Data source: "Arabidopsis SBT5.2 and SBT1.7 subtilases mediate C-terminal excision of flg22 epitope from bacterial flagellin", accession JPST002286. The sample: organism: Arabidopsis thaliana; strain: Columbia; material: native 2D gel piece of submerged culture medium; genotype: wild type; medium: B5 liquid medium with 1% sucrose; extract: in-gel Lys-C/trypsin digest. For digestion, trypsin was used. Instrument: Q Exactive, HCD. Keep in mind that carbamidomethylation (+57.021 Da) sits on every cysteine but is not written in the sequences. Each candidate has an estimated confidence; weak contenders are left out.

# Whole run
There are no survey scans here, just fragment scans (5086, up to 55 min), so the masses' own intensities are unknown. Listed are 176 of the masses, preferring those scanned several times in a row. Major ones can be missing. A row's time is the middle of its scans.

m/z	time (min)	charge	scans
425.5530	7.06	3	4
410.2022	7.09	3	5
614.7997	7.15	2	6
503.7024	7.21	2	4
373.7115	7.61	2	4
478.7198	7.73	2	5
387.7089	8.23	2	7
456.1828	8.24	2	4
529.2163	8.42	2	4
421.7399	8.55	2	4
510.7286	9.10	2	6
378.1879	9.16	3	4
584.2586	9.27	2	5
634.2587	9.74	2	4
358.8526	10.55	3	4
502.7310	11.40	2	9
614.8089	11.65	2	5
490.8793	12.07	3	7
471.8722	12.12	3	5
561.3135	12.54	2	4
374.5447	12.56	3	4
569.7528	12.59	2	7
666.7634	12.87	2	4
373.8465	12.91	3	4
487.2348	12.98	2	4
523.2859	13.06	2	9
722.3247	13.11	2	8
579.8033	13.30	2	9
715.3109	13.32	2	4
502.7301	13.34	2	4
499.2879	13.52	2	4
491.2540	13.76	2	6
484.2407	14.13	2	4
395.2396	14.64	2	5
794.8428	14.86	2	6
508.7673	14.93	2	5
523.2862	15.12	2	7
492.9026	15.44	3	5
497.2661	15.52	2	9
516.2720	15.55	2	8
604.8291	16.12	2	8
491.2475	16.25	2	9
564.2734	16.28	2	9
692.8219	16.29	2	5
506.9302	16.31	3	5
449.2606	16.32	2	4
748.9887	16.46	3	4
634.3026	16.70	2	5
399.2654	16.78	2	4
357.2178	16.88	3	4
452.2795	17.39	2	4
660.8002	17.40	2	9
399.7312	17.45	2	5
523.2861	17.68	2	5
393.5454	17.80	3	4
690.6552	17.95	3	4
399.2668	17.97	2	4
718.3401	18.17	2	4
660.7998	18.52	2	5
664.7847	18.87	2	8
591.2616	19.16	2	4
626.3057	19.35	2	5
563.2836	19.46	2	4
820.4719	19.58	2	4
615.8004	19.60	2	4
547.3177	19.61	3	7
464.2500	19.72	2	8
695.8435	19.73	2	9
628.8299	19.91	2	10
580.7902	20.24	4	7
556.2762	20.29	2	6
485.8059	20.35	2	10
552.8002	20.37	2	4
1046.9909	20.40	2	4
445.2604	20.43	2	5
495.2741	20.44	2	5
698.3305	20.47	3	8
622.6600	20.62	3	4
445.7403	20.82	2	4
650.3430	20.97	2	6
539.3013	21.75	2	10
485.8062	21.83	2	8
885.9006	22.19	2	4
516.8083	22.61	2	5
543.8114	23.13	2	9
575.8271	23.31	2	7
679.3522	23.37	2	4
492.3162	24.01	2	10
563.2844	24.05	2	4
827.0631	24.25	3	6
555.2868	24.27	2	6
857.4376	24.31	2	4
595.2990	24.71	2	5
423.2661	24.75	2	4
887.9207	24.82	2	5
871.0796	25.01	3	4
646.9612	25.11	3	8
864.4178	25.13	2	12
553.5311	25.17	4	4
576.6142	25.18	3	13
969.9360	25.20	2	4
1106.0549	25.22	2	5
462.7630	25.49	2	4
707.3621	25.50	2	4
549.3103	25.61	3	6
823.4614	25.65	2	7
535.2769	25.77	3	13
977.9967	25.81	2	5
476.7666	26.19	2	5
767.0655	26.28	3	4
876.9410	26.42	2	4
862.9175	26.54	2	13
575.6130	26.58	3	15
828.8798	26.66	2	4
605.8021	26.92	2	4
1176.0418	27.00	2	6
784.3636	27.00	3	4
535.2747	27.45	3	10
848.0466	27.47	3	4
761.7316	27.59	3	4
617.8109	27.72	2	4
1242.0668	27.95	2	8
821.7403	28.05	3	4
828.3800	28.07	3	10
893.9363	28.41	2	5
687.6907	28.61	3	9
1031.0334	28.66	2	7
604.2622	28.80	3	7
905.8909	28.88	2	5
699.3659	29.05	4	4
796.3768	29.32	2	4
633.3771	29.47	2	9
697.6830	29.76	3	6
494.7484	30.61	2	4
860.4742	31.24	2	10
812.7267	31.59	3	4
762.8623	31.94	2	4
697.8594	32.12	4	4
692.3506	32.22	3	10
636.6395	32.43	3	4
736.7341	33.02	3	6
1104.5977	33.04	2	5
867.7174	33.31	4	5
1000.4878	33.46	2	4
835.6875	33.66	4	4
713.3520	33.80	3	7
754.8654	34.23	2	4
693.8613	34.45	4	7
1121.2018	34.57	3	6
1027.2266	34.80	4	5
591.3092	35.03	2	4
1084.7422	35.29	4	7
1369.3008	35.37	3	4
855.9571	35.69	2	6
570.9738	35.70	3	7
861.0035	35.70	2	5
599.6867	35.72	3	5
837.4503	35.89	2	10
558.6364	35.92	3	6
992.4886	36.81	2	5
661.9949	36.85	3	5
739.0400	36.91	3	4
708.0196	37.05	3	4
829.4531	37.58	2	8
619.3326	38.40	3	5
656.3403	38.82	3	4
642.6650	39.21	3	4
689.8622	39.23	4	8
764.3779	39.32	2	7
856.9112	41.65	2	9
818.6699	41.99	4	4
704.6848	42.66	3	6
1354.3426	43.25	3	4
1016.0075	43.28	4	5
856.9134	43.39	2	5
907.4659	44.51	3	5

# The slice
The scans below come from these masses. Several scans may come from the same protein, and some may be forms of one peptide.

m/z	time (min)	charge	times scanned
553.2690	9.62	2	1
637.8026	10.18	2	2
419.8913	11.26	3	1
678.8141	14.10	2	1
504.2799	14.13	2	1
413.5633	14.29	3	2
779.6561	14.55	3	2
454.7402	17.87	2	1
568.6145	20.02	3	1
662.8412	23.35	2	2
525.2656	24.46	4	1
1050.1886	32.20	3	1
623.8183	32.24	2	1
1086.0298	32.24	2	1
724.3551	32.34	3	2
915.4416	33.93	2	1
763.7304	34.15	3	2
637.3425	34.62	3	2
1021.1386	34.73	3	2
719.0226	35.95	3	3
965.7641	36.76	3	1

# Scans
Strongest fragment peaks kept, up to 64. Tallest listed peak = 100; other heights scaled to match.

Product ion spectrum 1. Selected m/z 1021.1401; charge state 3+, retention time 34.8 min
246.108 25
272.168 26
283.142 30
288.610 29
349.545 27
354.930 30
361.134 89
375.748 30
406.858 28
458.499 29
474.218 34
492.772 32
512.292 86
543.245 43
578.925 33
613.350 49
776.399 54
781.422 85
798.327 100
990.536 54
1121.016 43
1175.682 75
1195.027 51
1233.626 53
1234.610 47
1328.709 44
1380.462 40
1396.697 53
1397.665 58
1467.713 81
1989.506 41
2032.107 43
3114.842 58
Best match: SSADLSIFYSCSFEAYQDTLYTHSLR (confidence 0.90)
Protein: Probable pectinesterase/pectinesterase inhibitor 41 (PME41, Q8RXK7, Arabidopsis thaliana)
Identified fragments:
246.108 25 b3
272.168 26 n/a
283.142 30 n/a
288.610 29 n/a
349.545 27 n/a
354.930 30 n/a
361.134 89 b4
375.748 30 n/a
406.858 28 n/a
458.499 29 n/a
474.218 34 b5
492.772 32 n/a
512.292 86 y4
543.245 43 b6-18
578.925 33 n/a
613.350 49 y5
776.399 54 y6
781.422 85 n/a
798.327 100 n/a
990.536 54 y8
1121.016 43 y18(2+)
1175.682 75 n/a
1195.027 51 n/a
1233.626 53 y10
1234.610 47 n/a
1328.709 44 n/a
1380.462 40 n/a
1396.697 53 y11
1397.665 58 n/a
1467.713 81 y12
1989.506 41 n/a
2032.107 43 n/a
3114.842 58 n/a

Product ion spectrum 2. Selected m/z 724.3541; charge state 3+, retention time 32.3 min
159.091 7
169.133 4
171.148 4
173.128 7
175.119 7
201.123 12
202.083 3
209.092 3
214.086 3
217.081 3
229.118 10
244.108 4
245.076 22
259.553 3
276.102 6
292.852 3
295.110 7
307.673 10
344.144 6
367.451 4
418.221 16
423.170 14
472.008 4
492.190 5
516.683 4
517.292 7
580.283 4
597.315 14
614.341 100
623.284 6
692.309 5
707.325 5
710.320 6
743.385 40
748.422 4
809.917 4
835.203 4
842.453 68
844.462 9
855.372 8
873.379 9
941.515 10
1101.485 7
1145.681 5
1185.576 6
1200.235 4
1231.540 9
Best match: TVFM[Oxidation]QSYIDEVVEPVGWR (confidence 0.99)
Protein: Probable pectinesterase/pectinesterase inhibitor 41 (PME41, Q8RXK7, Arabidopsis thaliana)
Identified fragments:
159.091 7 W immonium
169.133 4 n/a
171.148 4 n/a
173.128 7 a2
175.119 7 y1
201.123 12 b2
202.083 3 n/a
209.092 3 n/a
214.086 3 n/a
217.081 3 int. DE-28
229.118 10 int. ID
244.108 4 int. GW
245.076 22 int. DE
259.553 3 n/a
276.102 6 int. M[Oxidation]Q
292.852 3 n/a
295.110 7 int. FM[Oxidation]
307.673 10 y5(2+)
344.144 6 int. DEV
367.451 4 n/a
418.221 16 y3
423.170 14 int. FM[Oxidation]Q
472.008 4 n/a
492.190 5 n/a
516.683 4 n/a
517.292 7 y4
580.283 4 n/a
597.315 14 y5-17
614.341 100 y5
623.284 6 b5
692.309 5 b6-18
707.325 5 n/a
710.320 6 b6
743.385 40 y6
748.422 4 n/a
809.917 4 n/a
835.203 4 n/a
842.453 68 y7
844.462 9 n/a
855.372 8 b7-18
873.379 9 b7
941.515 10 y8
1101.485 7 b9
1145.681 5 n/a
1185.576 6 y10
1200.235 4 n/a
1231.540 9 n/a

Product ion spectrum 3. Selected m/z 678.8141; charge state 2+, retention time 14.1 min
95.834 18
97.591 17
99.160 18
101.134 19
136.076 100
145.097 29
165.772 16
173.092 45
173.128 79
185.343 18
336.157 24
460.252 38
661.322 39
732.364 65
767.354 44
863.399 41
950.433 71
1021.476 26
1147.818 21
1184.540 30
Best match: TAYASMASNPTSR (confidence 0.99)
Protein: Class V chitinase (ChiC, O81862, Arabidopsis thaliana)
Identified fragments:
95.834 18 n/a
97.591 17 n/a
99.160 18 n/a
101.134 19 n/a
136.076 100 Y immonium
145.097 29 a2
165.772 16 n/a
173.092 45 b2
173.128 79 n/a
185.343 18 n/a
336.157 24 b3
460.252 38 y4
661.322 39 y6
732.364 65 y7
767.354 44 n/a
863.399 41 y8
950.433 71 y9
1021.476 26 y10
1147.818 21 n/a
1184.540 30 y11

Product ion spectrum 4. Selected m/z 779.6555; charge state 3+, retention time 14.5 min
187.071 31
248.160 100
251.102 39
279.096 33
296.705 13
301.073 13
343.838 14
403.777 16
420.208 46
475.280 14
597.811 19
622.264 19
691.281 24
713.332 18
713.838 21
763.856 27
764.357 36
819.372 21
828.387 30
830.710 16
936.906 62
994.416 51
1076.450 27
Best match: ADYDGCETSRPTQSFSDGDTK (confidence 0.90)
Protein: Phytocyanin domain-containing protein (At3g60270, A0A384K8C2, Arabidopsis thaliana)
Identified fragments:
187.071 31 b2
248.160 100 y2
251.102 39 int. DY-28
279.096 33 int. DY
296.705 13 n/a
301.073 13 n/a
343.838 14 n/a
403.777 16 n/a
420.208 46 y4
475.280 14 n/a
597.811 19 n/a
622.264 19 y6
691.281 24 n/a
713.332 18 y13(2+)
713.838 21 y13(2+) M+1
763.856 27 y14(2+)
764.357 36 y14(2+) M+1
819.372 21 y15-18(2+)
828.387 30 n/a
830.710 16 n/a
936.906 62 y17(2+)
994.416 51 y18(2+)
1076.450 27 n/a

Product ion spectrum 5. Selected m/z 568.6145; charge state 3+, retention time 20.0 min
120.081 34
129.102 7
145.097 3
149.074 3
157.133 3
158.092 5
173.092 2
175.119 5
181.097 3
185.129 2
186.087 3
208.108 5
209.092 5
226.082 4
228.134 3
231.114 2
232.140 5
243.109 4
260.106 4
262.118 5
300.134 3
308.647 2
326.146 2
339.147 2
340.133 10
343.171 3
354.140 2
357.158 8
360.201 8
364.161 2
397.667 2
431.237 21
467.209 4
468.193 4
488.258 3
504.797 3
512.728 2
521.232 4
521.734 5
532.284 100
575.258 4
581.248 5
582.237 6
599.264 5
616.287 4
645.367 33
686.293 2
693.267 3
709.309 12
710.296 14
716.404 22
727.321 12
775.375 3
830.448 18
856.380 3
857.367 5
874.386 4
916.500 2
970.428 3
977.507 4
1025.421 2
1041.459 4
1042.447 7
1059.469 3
Best match: QPMQNQFNAITAQGR (confidence 0.99)
Protein: Probable pectinesterase/pectinesterase inhibitor 41 (PME41, Q8RXK7, Arabidopsis thaliana)
Identified fragments:
120.081 34 F immonium
129.102 7 n/a
145.097 3 int. TA-28
149.074 3 n/a
157.133 3 int. AI-28
158.092 5 y1-17
173.092 2 int. TA
175.119 5 y1
181.097 3 n/a
185.129 2 int. AI
186.087 3 int. NA
208.108 5 b2-18
209.092 5 b2-17
226.082 4 n/a
228.134 3 n/a
231.114 2 n/a
232.140 5 y2
243.109 4 int. QN
260.106 4 int. MQ
262.118 5 int. FN
300.134 3 n/a
308.647 2 n/a
326.146 2 n/a
339.147 2 b3-18
340.133 10 b3-17
343.171 3 y3-17
354.140 2 n/a
357.158 8 b3
360.201 8 y3
364.161 2 n/a
397.667 2 n/a
431.237 21 y4
467.209 4 b4-18
468.193 4 b4-17
488.258 3 n/a
504.797 3 n/a
512.728 2 n/a
521.232 4 n/a
521.734 5 n/a
532.284 100 y5
575.258 4 n/a
581.248 5 b5-18
582.237 6 b5-17
599.264 5 b5
616.287 4 n/a
645.367 33 y6
686.293 2 n/a
693.267 3 n/a
709.309 12 b6-18
710.296 14 b6-17
716.404 22 y7
727.321 12 b6
775.375 3 n/a
830.448 18 y8
856.380 3 b7-18
857.367 5 b7-17
874.386 4 b7
916.500 2 n/a
970.428 3 b8-18
977.507 4 y9
1025.421 2 n/a
1041.459 4 b9-18
1042.447 7 b9-17
1059.469 3 b9

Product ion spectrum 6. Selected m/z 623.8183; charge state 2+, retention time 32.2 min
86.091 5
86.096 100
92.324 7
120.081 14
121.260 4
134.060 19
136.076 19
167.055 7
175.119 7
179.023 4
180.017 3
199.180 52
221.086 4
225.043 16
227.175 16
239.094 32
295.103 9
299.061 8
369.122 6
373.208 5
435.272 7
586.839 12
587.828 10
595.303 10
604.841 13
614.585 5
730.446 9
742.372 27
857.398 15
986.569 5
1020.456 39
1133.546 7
Best match: ILYDFCFLR (confidence 0.99)
Protein: Cysteine-rich repeat secretory protein 55 (CRRSP55, Q9LV60, Arabidopsis thaliana)
Identified fragments:
86.091 5 n/a
86.096 100 L/I immonium
92.324 7 n/a
120.081 14 F immonium
121.260 4 n/a
134.060 19 n/a
136.076 19 Y immonium
167.055 7 n/a
175.119 7 y1
179.023 4 n/a
180.017 3 n/a
199.180 52 a2
221.086 4 n/a
225.043 16 n/a
227.175 16 b2
239.094 32 n/a
295.103 9 n/a
299.061 8 n/a
369.122 6 n/a
373.208 5 n/a
435.272 7 y3
586.839 12 n/a
587.828 10 n/a
595.303 10 y4
604.841 13 n/a
614.585 5 n/a
730.446 9 n/a
742.372 27 y5
857.398 15 y6
986.569 5 n/a
1020.456 39 y7
1133.546 7 y8

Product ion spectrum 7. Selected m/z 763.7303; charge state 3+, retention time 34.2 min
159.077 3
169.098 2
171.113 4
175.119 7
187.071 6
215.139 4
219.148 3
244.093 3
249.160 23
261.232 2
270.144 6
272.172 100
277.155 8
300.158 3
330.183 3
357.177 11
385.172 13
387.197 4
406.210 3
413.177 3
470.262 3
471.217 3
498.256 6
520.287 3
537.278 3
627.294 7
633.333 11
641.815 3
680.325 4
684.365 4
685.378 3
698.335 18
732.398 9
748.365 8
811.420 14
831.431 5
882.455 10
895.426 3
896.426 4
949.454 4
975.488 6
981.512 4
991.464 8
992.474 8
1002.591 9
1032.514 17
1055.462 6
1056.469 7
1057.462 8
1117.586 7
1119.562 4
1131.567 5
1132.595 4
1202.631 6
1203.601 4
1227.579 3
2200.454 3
Best match: YIPATDIEAIAVGNEVFVDPR (confidence 0.99)
Protein: glucan endo-1,3-beta-D-glucosidase (At5g55180, A0A7G2FMP1, Arabidopsis thaliana)
Identified fragments:
159.077 3 n/a
169.098 2 int. PA
171.113 4 int. AV
175.119 7 y1
187.071 6 n/a
215.139 4 n/a
219.148 3 n/a
244.093 3 int. NE
249.160 23 a2
261.232 2 n/a
270.144 6 int. PAT
272.172 100 y2
277.155 8 b2
300.158 3 n/a
330.183 3 n/a
357.177 11 n/a
385.172 13 int. PATD
387.197 4 y3
406.210 3 n/a
413.177 3 n/a
470.262 3 n/a
471.217 3 n/a
498.256 6 int. PATDI
520.287 3 n/a
537.278 3 n/a
627.294 7 int. PATDIE
633.333 11 y5
641.815 3 n/a
680.325 4 n/a
684.365 4 n/a
685.378 3 n/a
698.335 18 n/a
732.398 9 y6
748.365 8 n/a
811.420 14 n/a
831.431 5 n/a
882.455 10 n/a
895.426 3 n/a
896.426 4 n/a
949.454 4 n/a
975.488 6 y8
981.512 4 n/a
991.464 8 n/a
992.474 8 n/a
1002.591 9 n/a
1032.514 17 y9
1055.462 6 n/a
1056.469 7 n/a
1057.462 8 n/a
1117.586 7 n/a
1119.562 4 n/a
1131.567 5 y10
1132.595 4 n/a
1202.631 6 y11
1203.601 4 n/a
1227.579 3 n/a
2200.454 3 n/a
Likely co-fragmented peptide: DALGICFPDLTM[Oxidation]R (2+, m/z 762.86): b2 187.071, b3 300.158, b4 357.177, b5 470.262, y6 748.365, y8 1055.462

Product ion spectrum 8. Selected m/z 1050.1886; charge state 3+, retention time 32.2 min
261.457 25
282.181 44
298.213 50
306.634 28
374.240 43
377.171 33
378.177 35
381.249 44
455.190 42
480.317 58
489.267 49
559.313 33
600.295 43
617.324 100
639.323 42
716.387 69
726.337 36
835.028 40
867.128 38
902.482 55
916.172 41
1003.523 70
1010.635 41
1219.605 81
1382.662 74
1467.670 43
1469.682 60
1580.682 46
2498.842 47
Best match: VVVSLPNENLASAAADQSYTDTWVQDNIK (confidence 0.90)
Protein: glucan endo-1,3-beta-D-glucosidase (At5g55180, A0A7G2FMP1, Arabidopsis thaliana)
Identified fragments:
261.457 25 n/a
282.181 44 n/a
298.213 50 b3
306.634 28 n/a
374.240 43 y3
377.171 33 n/a
378.177 35 n/a
381.249 44 n/a
455.190 42 int. PNEN
480.317 58 b5-18
489.267 49 y4
559.313 33 n/a
600.295 43 y5-17
617.324 100 y5
639.323 42 n/a
716.387 69 y6
726.337 36 y12-18(2+)
835.028 40 n/a
867.128 38 n/a
902.482 55 y7
916.172 41 n/a
1003.523 70 y8
1010.635 41 n/a
1219.605 81 y10
1382.662 74 y11
1467.670 43 n/a
1469.682 60 y12
1580.682 46 n/a
2498.842 47 n/a

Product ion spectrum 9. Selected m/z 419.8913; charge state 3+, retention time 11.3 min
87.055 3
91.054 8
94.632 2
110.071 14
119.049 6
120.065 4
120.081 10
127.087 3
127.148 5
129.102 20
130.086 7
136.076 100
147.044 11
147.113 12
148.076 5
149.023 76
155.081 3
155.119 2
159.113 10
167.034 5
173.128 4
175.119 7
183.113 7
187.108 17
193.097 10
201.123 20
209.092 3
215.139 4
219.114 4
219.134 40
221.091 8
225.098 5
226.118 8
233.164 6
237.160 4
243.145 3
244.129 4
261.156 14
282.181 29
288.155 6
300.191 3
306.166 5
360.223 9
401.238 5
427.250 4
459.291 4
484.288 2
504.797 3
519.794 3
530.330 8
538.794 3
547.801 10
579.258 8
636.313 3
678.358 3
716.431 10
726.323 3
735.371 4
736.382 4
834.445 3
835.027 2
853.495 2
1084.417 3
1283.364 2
Best match: YGPSHSVAVVNK (confidence 0.99)
Protein: Phytocyanin domain-containing protein (At3g60270, A0A384K8C2, Arabidopsis thaliana)
Identified fragments:
87.055 3 N immonium
91.054 8 n/a
94.632 2 n/a
110.071 14 H immonium
119.049 6 n/a
120.065 4 n/a
120.081 10 n/a
127.087 3 n/a
127.148 5 n/a
129.102 20 y1-18
130.086 7 y1-17
136.076 100 Y immonium
147.044 11 n/a
147.113 12 y1
148.076 5 n/a
149.023 76 n/a
155.081 3 n/a
155.119 2 n/a
159.113 10 n/a
167.034 5 n/a
173.128 4 n/a
175.119 7 n/a
183.113 7 n/a
187.108 17 n/a
193.097 10 a2
201.123 20 n/a
209.092 3 n/a
215.139 4 n/a
219.114 4 n/a
219.134 40 n/a
221.091 8 b2
225.098 5 n/a
226.118 8 n/a
233.164 6 n/a
237.160 4 n/a
243.145 3 y2-18
244.129 4 y2-17
261.156 14 y2
282.181 29 n/a
288.155 6 n/a
300.191 3 n/a
306.166 5 n/a
360.223 9 y3
401.238 5 n/a
427.250 4 y8(2+)
459.291 4 y4
484.288 2 n/a
504.797 3 n/a
519.794 3 n/a
530.330 8 y5
538.794 3 y11-18(2+)
547.801 10 y11(2+)
579.258 8 n/a
636.313 3 n/a
678.358 3 n/a
716.431 10 y7
726.323 3 n/a
735.371 4 n/a
736.382 4 n/a
834.445 3 n/a
835.027 2 n/a
853.495 2 y8
1084.417 3 n/a
1283.364 2 n/a

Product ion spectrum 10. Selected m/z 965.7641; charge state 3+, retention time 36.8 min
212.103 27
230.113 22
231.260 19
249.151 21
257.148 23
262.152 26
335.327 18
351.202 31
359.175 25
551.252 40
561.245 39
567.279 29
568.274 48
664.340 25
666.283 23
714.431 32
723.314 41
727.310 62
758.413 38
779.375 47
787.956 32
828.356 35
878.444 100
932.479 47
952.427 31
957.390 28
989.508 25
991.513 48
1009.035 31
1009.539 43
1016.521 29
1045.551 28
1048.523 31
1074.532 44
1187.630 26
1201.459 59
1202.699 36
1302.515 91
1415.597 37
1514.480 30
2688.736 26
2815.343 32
Best match: FQM[Oxidation]SNVQTWLSAALTDEETCTDGFK (confidence 0.90)
Protein: hypothetical protein (At1g23205, A0A654EDD7, Arabidopsis thaliana)
Identified fragments:
212.103 27 int. SAA-18
230.113 22 int. SAA
231.260 19 n/a
249.151 21 n/a
257.148 23 n/a
262.152 26 n/a
335.327 18 n/a
351.202 31 y3
359.175 25 n/a
551.252 40 n/a
561.245 39 n/a
567.279 29 y5
568.274 48 n/a
664.340 25 n/a
666.283 23 n/a
714.431 32 n/a
723.314 41 b6
727.310 62 y6
758.413 38 n/a
779.375 47 n/a
787.956 32 n/a
828.356 35 y7
878.444 100 n/a
932.479 47 n/a
952.427 31 b8
957.390 28 y8
989.508 25 n/a
991.513 48 n/a
1009.035 31 n/a
1009.539 43 n/a
1016.521 29 n/a
1045.551 28 n/a
1048.523 31 n/a
1074.532 44 n/a
1187.630 26 n/a
1201.459 59 y10
1202.699 36 n/a
1302.515 91 y11
1415.597 37 y12
1514.480 30 n/a
2688.736 26 n/a
2815.343 32 n/a

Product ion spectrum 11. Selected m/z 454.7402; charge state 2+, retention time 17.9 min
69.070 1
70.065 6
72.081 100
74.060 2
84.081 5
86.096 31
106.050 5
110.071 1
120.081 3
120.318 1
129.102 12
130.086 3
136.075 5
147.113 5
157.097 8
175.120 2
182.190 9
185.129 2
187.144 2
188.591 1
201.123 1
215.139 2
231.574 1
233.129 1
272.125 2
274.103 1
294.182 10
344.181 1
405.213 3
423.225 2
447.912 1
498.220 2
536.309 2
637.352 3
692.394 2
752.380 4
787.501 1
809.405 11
Best match: VGDTLEFK (confidence 0.99)
Protein: Phytocyanin domain-containing protein (At3g60270, A0A384K8C2, Arabidopsis thaliana)
Identified fragments:
69.070 1 n/a
70.065 6 n/a
72.081 100 V immonium
74.060 2 T immonium
84.081 5 K-17 immonium
86.096 31 L/I immonium
106.050 5 n/a
110.071 1 n/a
120.081 3 F immonium
120.318 1 n/a
129.102 12 a2
130.086 3 y1-17
136.075 5 n/a
147.113 5 y1
157.097 8 b2
175.120 2 n/a
182.190 9 n/a
185.129 2 n/a
187.144 2 int. TL-28
188.591 1 n/a
201.123 1 n/a
215.139 2 int. TL
231.574 1 n/a
233.129 1 n/a
272.125 2 b3
274.103 1 int. GDT
294.182 10 y2
344.181 1 int. TLE
405.213 3 y3-18
423.225 2 y3
447.912 1 n/a
498.220 2 n/a
536.309 2 y4
637.352 3 y5
692.394 2 n/a
752.380 4 y6
787.501 1 n/a
809.405 11 y7

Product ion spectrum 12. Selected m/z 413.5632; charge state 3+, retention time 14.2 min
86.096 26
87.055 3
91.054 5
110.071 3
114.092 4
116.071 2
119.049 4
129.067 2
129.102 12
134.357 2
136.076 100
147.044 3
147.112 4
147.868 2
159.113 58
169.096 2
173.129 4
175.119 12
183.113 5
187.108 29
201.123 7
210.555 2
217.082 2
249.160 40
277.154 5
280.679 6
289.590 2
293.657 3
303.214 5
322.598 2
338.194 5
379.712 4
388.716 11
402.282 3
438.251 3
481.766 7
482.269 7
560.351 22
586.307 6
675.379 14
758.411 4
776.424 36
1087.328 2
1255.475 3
Best match: YLSVTDGTVKR (confidence 0.99)
Protein: MATH domain-containing protein (AXX17_At5g26270, A0A178UBW1, Arabidopsis thaliana)
Identified fragments:
86.096 26 L/I immonium
87.055 3 n/a
91.054 5 n/a
110.071 3 n/a
114.092 4 n/a
116.071 2 n/a
119.049 4 n/a
129.067 2 n/a
129.102 12 n/a
134.357 2 n/a
136.076 100 Y immonium
147.044 3 n/a
147.112 4 n/a
147.868 2 n/a
159.113 58 int. SV-28
169.096 2 int. SV-18
173.129 4 int. LS-28
175.119 12 y1
183.113 5 int. LS-18
187.108 29 int. SV
201.123 7 int. LS
210.555 2 n/a
217.082 2 int. TD
249.160 40 a2
277.154 5 b2
280.679 6 y5(2+)
289.590 2 n/a
293.657 3 n/a
303.214 5 y2
322.598 2 n/a
338.194 5 y6(2+)
379.712 4 y7-18(2+)
388.716 11 y7(2+)
402.282 3 y3
438.251 3 y8(2+)
481.766 7 y9(2+)
482.269 7 y9(2+) M+1
560.351 22 y5
586.307 6 n/a
675.379 14 y6
758.411 4 y7-18
776.424 36 y7
1087.328 2 n/a
1255.475 3 n/a

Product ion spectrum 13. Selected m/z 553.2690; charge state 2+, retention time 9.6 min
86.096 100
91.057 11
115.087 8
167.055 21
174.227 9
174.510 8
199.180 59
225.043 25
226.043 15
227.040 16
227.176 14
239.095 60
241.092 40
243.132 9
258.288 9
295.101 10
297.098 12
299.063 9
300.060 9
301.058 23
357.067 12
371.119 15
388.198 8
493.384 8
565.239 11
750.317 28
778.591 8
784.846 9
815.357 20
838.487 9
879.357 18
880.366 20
Best match: ILEGQNM[Oxidation]ER (confidence 0.90)
Protein: hypothetical protein (AT9943_LOCUS21176, A0A7G2FJV2, Arabidopsis thaliana)
Identified fragments:
86.096 100 L/I immonium
91.057 11 n/a
115.087 8 n/a
167.055 21 n/a
174.227 9 n/a
174.510 8 n/a
199.180 59 a2
225.043 25 n/a
226.043 15 n/a
227.040 16 n/a
227.176 14 b2
239.095 60 n/a
241.092 40 n/a
243.132 9 n/a
258.288 9 n/a
295.101 10 n/a
297.098 12 n/a
299.063 9 n/a
300.060 9 n/a
301.058 23 n/a
357.067 12 n/a
371.119 15 n/a
388.198 8 n/a
493.384 8 n/a
565.239 11 y4
750.317 28 y6
778.591 8 n/a
784.846 9 n/a
815.357 20 n/a
838.487 9 n/a
879.357 18 y7
880.366 20 y7 M+1

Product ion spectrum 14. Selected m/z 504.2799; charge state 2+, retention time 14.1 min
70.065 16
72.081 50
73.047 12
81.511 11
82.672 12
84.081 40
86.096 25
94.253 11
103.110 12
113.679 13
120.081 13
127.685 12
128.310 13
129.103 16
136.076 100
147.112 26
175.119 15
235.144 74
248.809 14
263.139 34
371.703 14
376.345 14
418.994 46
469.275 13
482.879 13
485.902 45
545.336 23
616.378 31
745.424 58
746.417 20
Best match: VYEATAVVR (confidence 0.98)
Protein: Endo-1,4-beta-xylanase 1 (XYN1, A0A1P8AWH8, Arabidopsis thaliana)
Identified fragments:
70.065 16 n/a
72.081 50 V immonium
73.047 12 n/a
81.511 11 n/a
82.672 12 n/a
84.081 40 n/a
86.096 25 n/a
94.253 11 n/a
103.110 12 n/a
113.679 13 n/a
120.081 13 n/a
127.685 12 n/a
128.310 13 n/a
129.103 16 n/a
136.076 100 Y immonium
147.112 26 n/a
175.119 15 y1
235.144 74 a2
248.809 14 n/a
263.139 34 b2
371.703 14 n/a
376.345 14 n/a
418.994 46 n/a
469.275 13 n/a
482.879 13 n/a
485.902 45 n/a
545.336 23 y5
616.378 31 y6
745.424 58 y7
746.417 20 n/a

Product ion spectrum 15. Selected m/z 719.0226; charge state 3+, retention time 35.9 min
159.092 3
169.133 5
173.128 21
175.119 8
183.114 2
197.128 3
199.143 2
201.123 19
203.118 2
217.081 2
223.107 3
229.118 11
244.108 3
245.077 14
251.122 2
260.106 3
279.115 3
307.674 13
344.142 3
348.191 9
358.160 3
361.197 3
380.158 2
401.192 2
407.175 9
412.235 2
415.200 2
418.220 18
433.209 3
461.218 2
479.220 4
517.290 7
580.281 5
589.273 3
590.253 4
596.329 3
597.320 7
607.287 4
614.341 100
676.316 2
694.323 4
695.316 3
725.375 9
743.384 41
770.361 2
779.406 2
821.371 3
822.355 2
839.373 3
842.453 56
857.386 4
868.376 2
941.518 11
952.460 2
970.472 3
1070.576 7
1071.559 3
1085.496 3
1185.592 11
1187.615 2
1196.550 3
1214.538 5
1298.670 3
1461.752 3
Compared with scan 2, the neutral mass is about 15.99 Da lighter. The peaks in common include that scan's y3, y4, y5, y5(2+), y6, y7, y8 and y10. Shifted by that mass: scan 2's b5 to 607.287, b6 to 694.323, b7 to 857.386, b9 to 1085.496.
Best match: TVFMQSYIDEVVEPVGWR (confidence 0.99)
Protein: Probable pectinesterase/pectinesterase inhibitor 41 (PME41, Q8RXK7, Arabidopsis thaliana)
Identified fragments:
159.092 3 W immonium
169.133 5 int. PV-28
173.128 21 a2
175.119 8 y1
183.114 2 b2-18
197.128 3 int. PV
199.143 2 int. VV
201.123 19 b2
203.118 2 n/a
217.081 2 int. DE-28
223.107 3 n/a
229.118 11 int. ID
244.108 3 int. GW
245.077 14 int. DE
251.122 2 int. FM-28
260.106 3 int. MQ
279.115 3 int. FM
307.674 13 y5(2+)
344.142 3 n/a
348.191 9 b3
358.160 3 int. IDE
361.197 3 y2
380.158 2 n/a
401.192 2 y3-17
407.175 9 int. FMQ
412.235 2 n/a
415.200 2 n/a
418.220 18 y3
433.209 3 n/a
461.218 2 b4-18
479.220 4 n/a
517.290 7 y4
580.281 5 n/a
589.273 3 n/a
590.253 4 n/a
596.329 3 n/a
597.320 7 y5-17
607.287 4 b5
614.341 100 y5
676.316 2 b6-18
694.323 4 b6
695.316 3 n/a
725.375 9 y6-18
743.384 41 y6
770.361 2 n/a
779.406 2 n/a
821.371 3 n/a
822.355 2 n/a
839.373 3 b7-18
842.453 56 y7
857.386 4 b7
868.376 2 n/a
941.518 11 y8
952.460 2 b8-18
970.472 3 b8
1070.576 7 n/a
1071.559 3 n/a
1085.496 3 b9
1185.592 11 y10
1187.615 2 n/a
1196.550 3 n/a
1214.538 5 b10
1298.670 3 y11
1461.752 3 n/a

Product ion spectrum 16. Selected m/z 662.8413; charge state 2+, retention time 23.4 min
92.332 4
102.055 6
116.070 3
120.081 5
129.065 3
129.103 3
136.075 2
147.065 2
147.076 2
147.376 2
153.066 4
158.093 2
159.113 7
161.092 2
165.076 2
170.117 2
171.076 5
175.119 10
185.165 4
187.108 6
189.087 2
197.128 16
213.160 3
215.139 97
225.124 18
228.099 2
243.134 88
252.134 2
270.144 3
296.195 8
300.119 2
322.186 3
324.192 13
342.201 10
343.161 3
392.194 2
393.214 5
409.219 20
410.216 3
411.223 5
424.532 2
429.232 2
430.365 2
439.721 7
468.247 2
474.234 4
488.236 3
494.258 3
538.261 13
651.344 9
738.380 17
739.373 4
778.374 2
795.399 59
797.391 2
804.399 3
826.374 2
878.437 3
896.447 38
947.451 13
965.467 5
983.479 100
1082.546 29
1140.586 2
Best match: ELVSTGSLESFR (confidence 0.99)
Protein: hypothetical protein (At1g23205, A0A654EDD7, Arabidopsis thaliana)
Identified fragments:
92.332 4 n/a
102.055 6 a1
116.070 3 n/a
120.081 5 F immonium
129.065 3 n/a
129.103 3 n/a
136.075 2 n/a
147.065 2 n/a
147.076 2 n/a
147.376 2 n/a
153.066 4 n/a
158.093 2 y1-17
159.113 7 int. VS-28
161.092 2 int. ST-28
165.076 2 n/a
170.117 2 n/a
171.076 5 int. ST-18
175.119 10 y1
185.165 4 int. LV-28
187.108 6 int. VS
189.087 2 int. ST
197.128 16 n/a
213.160 3 int. LV
215.139 97 a2
225.124 18 b2-18
228.099 2 n/a
243.134 88 b2
252.134 2 n/a
270.144 3 n/a
296.195 8 n/a
300.119 2 n/a
322.186 3 y2
324.192 13 b3-18
342.201 10 b3
343.161 3 n/a
392.194 2 y3-17
393.214 5 n/a
409.219 20 y3
410.216 3 n/a
411.223 5 b4-18
424.532 2 n/a
429.232 2 b4
430.365 2 n/a
439.721 7 y8-18(2+)
468.247 2 n/a
474.234 4 n/a
488.236 3 n/a
494.258 3 n/a
538.261 13 y4
651.344 9 y5
738.380 17 y6
739.373 4 n/a
778.374 2 y7-17
795.399 59 y7
797.391 2 n/a
804.399 3 n/a
826.374 2 n/a
878.437 3 y8-18
896.447 38 y8
947.451 13 n/a
965.467 5 y9-18
983.479 100 y9
1082.546 29 y10
1140.586 2 n/a

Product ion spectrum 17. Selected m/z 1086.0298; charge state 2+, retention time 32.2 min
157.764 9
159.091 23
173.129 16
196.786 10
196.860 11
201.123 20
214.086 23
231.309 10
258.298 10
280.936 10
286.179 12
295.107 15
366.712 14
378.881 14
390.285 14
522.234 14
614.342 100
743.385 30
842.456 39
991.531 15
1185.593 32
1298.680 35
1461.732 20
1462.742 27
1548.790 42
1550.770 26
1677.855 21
Same neutral mass as scan 2, at another charge and at about the same time. Shared peaks include scan 2's b2, y5, y6, y7 and y10.
Best match: TVFM[Oxidation]QSYIDEVVEPVGWR (confidence 0.90)
Protein: Probable pectinesterase/pectinesterase inhibitor 41 (PME41, Q8RXK7, Arabidopsis thaliana)
Identified fragments:
157.764 9 n/a
159.091 23 W immonium
173.129 16 a2
196.786 10 n/a
196.860 11 n/a
201.123 20 b2
214.086 23 n/a
231.309 10 n/a
258.298 10 n/a
280.936 10 n/a
286.179 12 n/a
295.107 15 n/a
366.712 14 n/a
378.881 14 n/a
390.285 14 n/a
522.234 14 n/a
614.342 100 y5
743.385 30 y6
842.456 39 y7
991.531 15 n/a
1185.593 32 y10
1298.680 35 y11
1461.732 20 y12
1462.742 27 y12 M+1
1548.790 42 y13
1550.770 26 n/a
1677.855 21 n/a

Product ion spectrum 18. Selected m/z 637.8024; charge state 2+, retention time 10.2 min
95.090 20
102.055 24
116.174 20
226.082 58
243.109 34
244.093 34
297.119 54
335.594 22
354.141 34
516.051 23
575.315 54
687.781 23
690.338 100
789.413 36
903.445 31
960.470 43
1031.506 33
Best match: ENAGNVDSGNGLK (confidence 0.99)
Protein: glucan endo-1,3-beta-D-glucosidase (At5g55180, A0A7G2FMP1, Arabidopsis thaliana)
Identified fragments:
95.090 20 n/a
102.055 24 a1
116.174 20 n/a
226.082 58 b2-18
243.109 34 int. NAG
244.093 34 b2
297.119 54 b3-18
335.594 22 n/a
354.141 34 b4-18
516.051 23 n/a
575.315 54 y6
687.781 23 n/a
690.338 100 y7
789.413 36 y8
903.445 31 y9
960.470 43 y10
1031.506 33 y11

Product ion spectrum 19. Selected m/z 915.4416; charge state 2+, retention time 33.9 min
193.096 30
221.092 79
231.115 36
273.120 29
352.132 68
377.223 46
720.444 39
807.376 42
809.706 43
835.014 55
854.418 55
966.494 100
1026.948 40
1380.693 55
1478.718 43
Best match: GYMVNDAIIFEAEMVK (confidence 0.90)
Protein: MATH domain-containing protein (AXX17_At5g26270, A0A178UBW1, Arabidopsis thaliana)
Identified fragments:
193.096 30 a2
221.092 79 b2
231.115 36 int. MV
273.120 29 n/a
352.132 68 b3
377.223 46 y3
720.444 39 n/a
807.376 42 n/a
809.706 43 n/a
835.014 55 n/a
854.418 55 n/a
966.494 100 y8
1026.948 40 n/a
1380.693 55 n/a
1478.718 43 n/a

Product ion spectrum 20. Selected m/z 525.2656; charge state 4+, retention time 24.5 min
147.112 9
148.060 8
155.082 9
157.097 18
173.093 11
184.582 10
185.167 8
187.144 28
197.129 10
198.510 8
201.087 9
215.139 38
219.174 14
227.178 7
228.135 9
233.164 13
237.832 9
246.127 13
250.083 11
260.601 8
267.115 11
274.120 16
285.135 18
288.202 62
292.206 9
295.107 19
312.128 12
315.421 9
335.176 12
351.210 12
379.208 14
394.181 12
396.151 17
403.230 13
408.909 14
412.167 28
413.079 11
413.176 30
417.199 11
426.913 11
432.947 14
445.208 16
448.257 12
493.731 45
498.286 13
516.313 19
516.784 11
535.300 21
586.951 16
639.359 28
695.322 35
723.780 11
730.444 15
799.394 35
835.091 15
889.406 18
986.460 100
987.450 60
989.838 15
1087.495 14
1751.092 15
Best match: VGAIHFLCLTPGHCSLGMK (confidence 0.99)
Protein: Phytocyanin domain-containing protein (At3g60270, A0A384K8C2, Arabidopsis thaliana)
Identified fragments:
147.112 9 y1
148.060 8 n/a
155.082 9 n/a
157.097 18 b2
173.093 11 n/a
184.582 10 n/a
185.167 8 n/a
187.144 28 n/a
197.129 10 n/a
198.510 8 n/a
201.087 9 n/a
215.139 38 n/a
219.174 14 n/a
227.178 7 n/a
228.135 9 b3
233.164 13 n/a
237.832 9 n/a
246.127 13 n/a
250.083 11 n/a
260.601 8 n/a
267.115 11 n/a
274.120 16 n/a
285.135 18 n/a
288.202 62 n/a
292.206 9 n/a
295.107 19 n/a
312.128 12 n/a
315.421 9 n/a
335.176 12 y3
351.210 12 n/a
379.208 14 int. GAIH
394.181 12 n/a
396.151 17 n/a
403.230 13 n/a
408.909 14 n/a
412.167 28 n/a
413.079 11 n/a
413.176 30 n/a
417.199 11 n/a
426.913 11 n/a
432.947 14 n/a
445.208 16 y8(2+)
448.257 12 y4
493.731 45 y9(2+)
498.286 13 n/a
516.313 19 n/a
516.784 11 n/a
535.300 21 y5
586.951 16 n/a
639.359 28 n/a
695.322 35 y6
723.780 11 n/a
730.444 15 n/a
799.394 35 n/a
835.091 15 n/a
889.406 18 y8
986.460 100 y9
987.450 60 n/a
989.838 15 n/a
1087.495 14 y10
1751.092 15 n/a

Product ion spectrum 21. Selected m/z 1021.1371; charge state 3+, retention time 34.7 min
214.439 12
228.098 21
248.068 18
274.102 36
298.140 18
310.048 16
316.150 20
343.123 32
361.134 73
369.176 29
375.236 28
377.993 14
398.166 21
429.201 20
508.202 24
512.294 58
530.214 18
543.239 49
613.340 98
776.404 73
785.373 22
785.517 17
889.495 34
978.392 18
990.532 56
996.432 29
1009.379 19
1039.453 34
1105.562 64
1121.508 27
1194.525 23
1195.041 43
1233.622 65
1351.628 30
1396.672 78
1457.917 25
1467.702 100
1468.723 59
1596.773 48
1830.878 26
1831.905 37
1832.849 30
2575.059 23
Same precursor as scan 1 and at about the same time. Shared peaks include scan 1's b4, y4, y5, y6, y8, y10, y11 and y12.
Best match: SSADLSIFYSCSFEAYQDTLYTHSLR (confidence 0.99)
Protein: Probable pectinesterase/pectinesterase inhibitor 41 (PME41, Q8RXK7, Arabidopsis thaliana)
Identified fragments:
214.439 12 n/a
228.098 21 b3-18
248.068 18 int. SC
274.102 36 int. SAD
298.140 18 int. DLS-18
310.048 16 n/a
316.150 20 int. DLS
343.123 32 b4-18
361.134 73 b4
369.176 29 n/a
375.236 28 y3
377.993 14 n/a
398.166 21 n/a
429.201 20 n/a
508.202 24 int. YQDT
512.294 58 y4
530.214 18 n/a
543.239 49 b6-18
613.340 98 y5
776.404 73 y6
785.373 22 n/a
785.517 17 n/a
889.495 34 y7
978.392 18 n/a
990.532 56 y8
996.432 29 n/a
1009.379 19 n/a
1039.453 34 y17(2+)
1105.562 64 y9
1121.508 27 n/a
1194.525 23 y19(2+)
1195.041 43 n/a
1233.622 65 y10
1351.628 30 n/a
1396.672 78 y11
1457.917 25 n/a
1467.702 100 y12
1468.723 59 n/a
1596.773 48 y13
1830.878 26 y15
1831.905 37 n/a
1832.849 30 n/a
2575.059 23 n/a

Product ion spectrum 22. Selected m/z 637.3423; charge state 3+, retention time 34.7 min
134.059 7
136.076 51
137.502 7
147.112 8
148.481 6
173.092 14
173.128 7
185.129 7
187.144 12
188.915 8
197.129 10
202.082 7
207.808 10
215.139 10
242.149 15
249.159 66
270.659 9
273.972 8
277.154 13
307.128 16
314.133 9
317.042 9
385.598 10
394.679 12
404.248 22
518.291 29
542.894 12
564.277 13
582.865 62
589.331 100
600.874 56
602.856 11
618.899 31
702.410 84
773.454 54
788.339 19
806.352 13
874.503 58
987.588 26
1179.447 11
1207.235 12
Best match: LYDTETTVLTALANSGIK (confidence 0.99)
Protein: glucan endo-1,3-beta-D-glucosidase (At5g55180, A0A7G2FMP1, Arabidopsis thaliana)
Identified fragments:
134.059 7 n/a
136.076 51 Y immonium
137.502 7 n/a
147.112 8 y1
148.481 6 n/a
173.092 14 int. TA
173.128 7 n/a
185.129 7 int. AL
187.144 12 int. LT-28
188.915 8 n/a
197.129 10 int. LT-18
202.082 7 int. NS
207.808 10 n/a
215.139 10 int. LT
242.149 15 n/a
249.159 66 a2
270.659 9 n/a
273.972 8 n/a
277.154 13 b2
307.128 16 n/a
314.133 9 n/a
317.042 9 n/a
385.598 10 n/a
394.679 12 n/a
404.248 22 y4
518.291 29 y5
542.894 12 n/a
564.277 13 n/a
582.865 62 n/a
589.331 100 y6
600.874 56 n/a
602.856 11 n/a
618.899 31 n/a
702.410 84 y7
773.454 54 y8
788.339 19 n/a
806.352 13 b7-18
874.503 58 y9
987.588 26 y10
1179.447 11 n/a
1207.235 12 n/a

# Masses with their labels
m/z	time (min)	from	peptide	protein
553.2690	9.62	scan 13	ILEGQNM[Oxidation]ER	hypothetical protein (A0A7G2FJV2)
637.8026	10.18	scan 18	ENAGNVDSGNGLK	glucan endo-1,3-beta-D-glucosidase (A0A7G2FMP1)
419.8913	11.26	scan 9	YGPSHSVAVVNK	Phytocyanin domain-containing protein (A0A384K8C2)
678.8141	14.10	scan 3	TAYASMASNPTSR	ChiC
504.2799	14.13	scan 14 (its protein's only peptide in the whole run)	VYEATAVVR	XYN1 (rests on one peptide)
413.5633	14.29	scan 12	YLSVTDGTVKR	MATH domain-containing protein (A0A178UBW1)
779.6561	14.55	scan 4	ADYDGCETSRPTQSFSDGDTK	Phytocyanin domain-containing protein (A0A384K8C2)
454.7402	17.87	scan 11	VGDTLEFK	Phytocyanin domain-containing protein (A0A384K8C2)
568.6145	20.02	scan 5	QPMQNQFNAITAQGR	PME41
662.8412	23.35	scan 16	ELVSTGSLESFR	hypothetical protein (A0A654EDD7)
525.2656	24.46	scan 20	VGAIHFLCLTPGHCSLGMK	Phytocyanin domain-containing protein (A0A384K8C2)
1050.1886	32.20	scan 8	VVVSLPNENLASAAADQSYTDTWVQDNIK	glucan endo-1,3-beta-D-glucosidase (A0A7G2FMP1)
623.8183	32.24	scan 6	ILYDFCFLR	CRRSP55
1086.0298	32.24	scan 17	TVFM[Oxidation]QSYIDEVVEPVGWR	PME41
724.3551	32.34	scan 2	TVFM[Oxidation]QSYIDEVVEPVGWR	PME41
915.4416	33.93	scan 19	GYMVNDAIIFEAEMVK	MATH domain-containing protein (A0A178UBW1)
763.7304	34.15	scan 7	YIPATDIEAIAVGNEVFVDPR	glucan endo-1,3-beta-D-glucosidase (A0A7G2FMP1)
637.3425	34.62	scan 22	LYDTETTVLTALANSGIK	glucan endo-1,3-beta-D-glucosidase (A0A7G2FMP1)
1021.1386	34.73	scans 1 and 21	SSADLSIFYSCSFEAYQDTLYTHSLR	PME41
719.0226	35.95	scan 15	TVFMQSYIDEVVEPVGWR	PME41
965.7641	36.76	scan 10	FQM[Oxidation]SNVQTWLSAALTDEETCTDGFK	hypothetical protein (A0A654EDD7)

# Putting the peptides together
- Scans 1, 2, 5, 15, 17 and 21: 3 peptides of Probable pectinesterase/pectinesterase inhibitor 41 (PME41, Q8RXK7, Arabidopsis thaliana). These scans cover residues 372-397, 429-443 and 486-503 of its 573 residues.
- Scans 4, 9, 11 and 20: 4 peptides of Phytocyanin domain-containing protein (At3g60270, A0A384K8C2, Arabidopsis thaliana). These scans cover residues 51-91 and 97-115 of its 187 residues.
- Scans 7, 8, 18 and 22: 4 peptides of glucan endo-1,3-beta-D-glucosidase (At5g55180, A0A7G2FMP1, Arabidopsis thaliana). These scans cover residues 58-104, 106-126 and 223-235 of its 460 residues.
- Scans 10 and 16: 2 peptides of hypothetical protein (At1g23205, A0A654EDD7, Arabidopsis thaliana). These scans cover residues 131-167 of its 205 residues.
- Scans 12 and 19: 2 peptides of MATH domain-containing protein (AXX17_At5g26270, A0A178UBW1, Arabidopsis thaliana). These scans cover residues 144-154 and 327-342 of its 351 residues.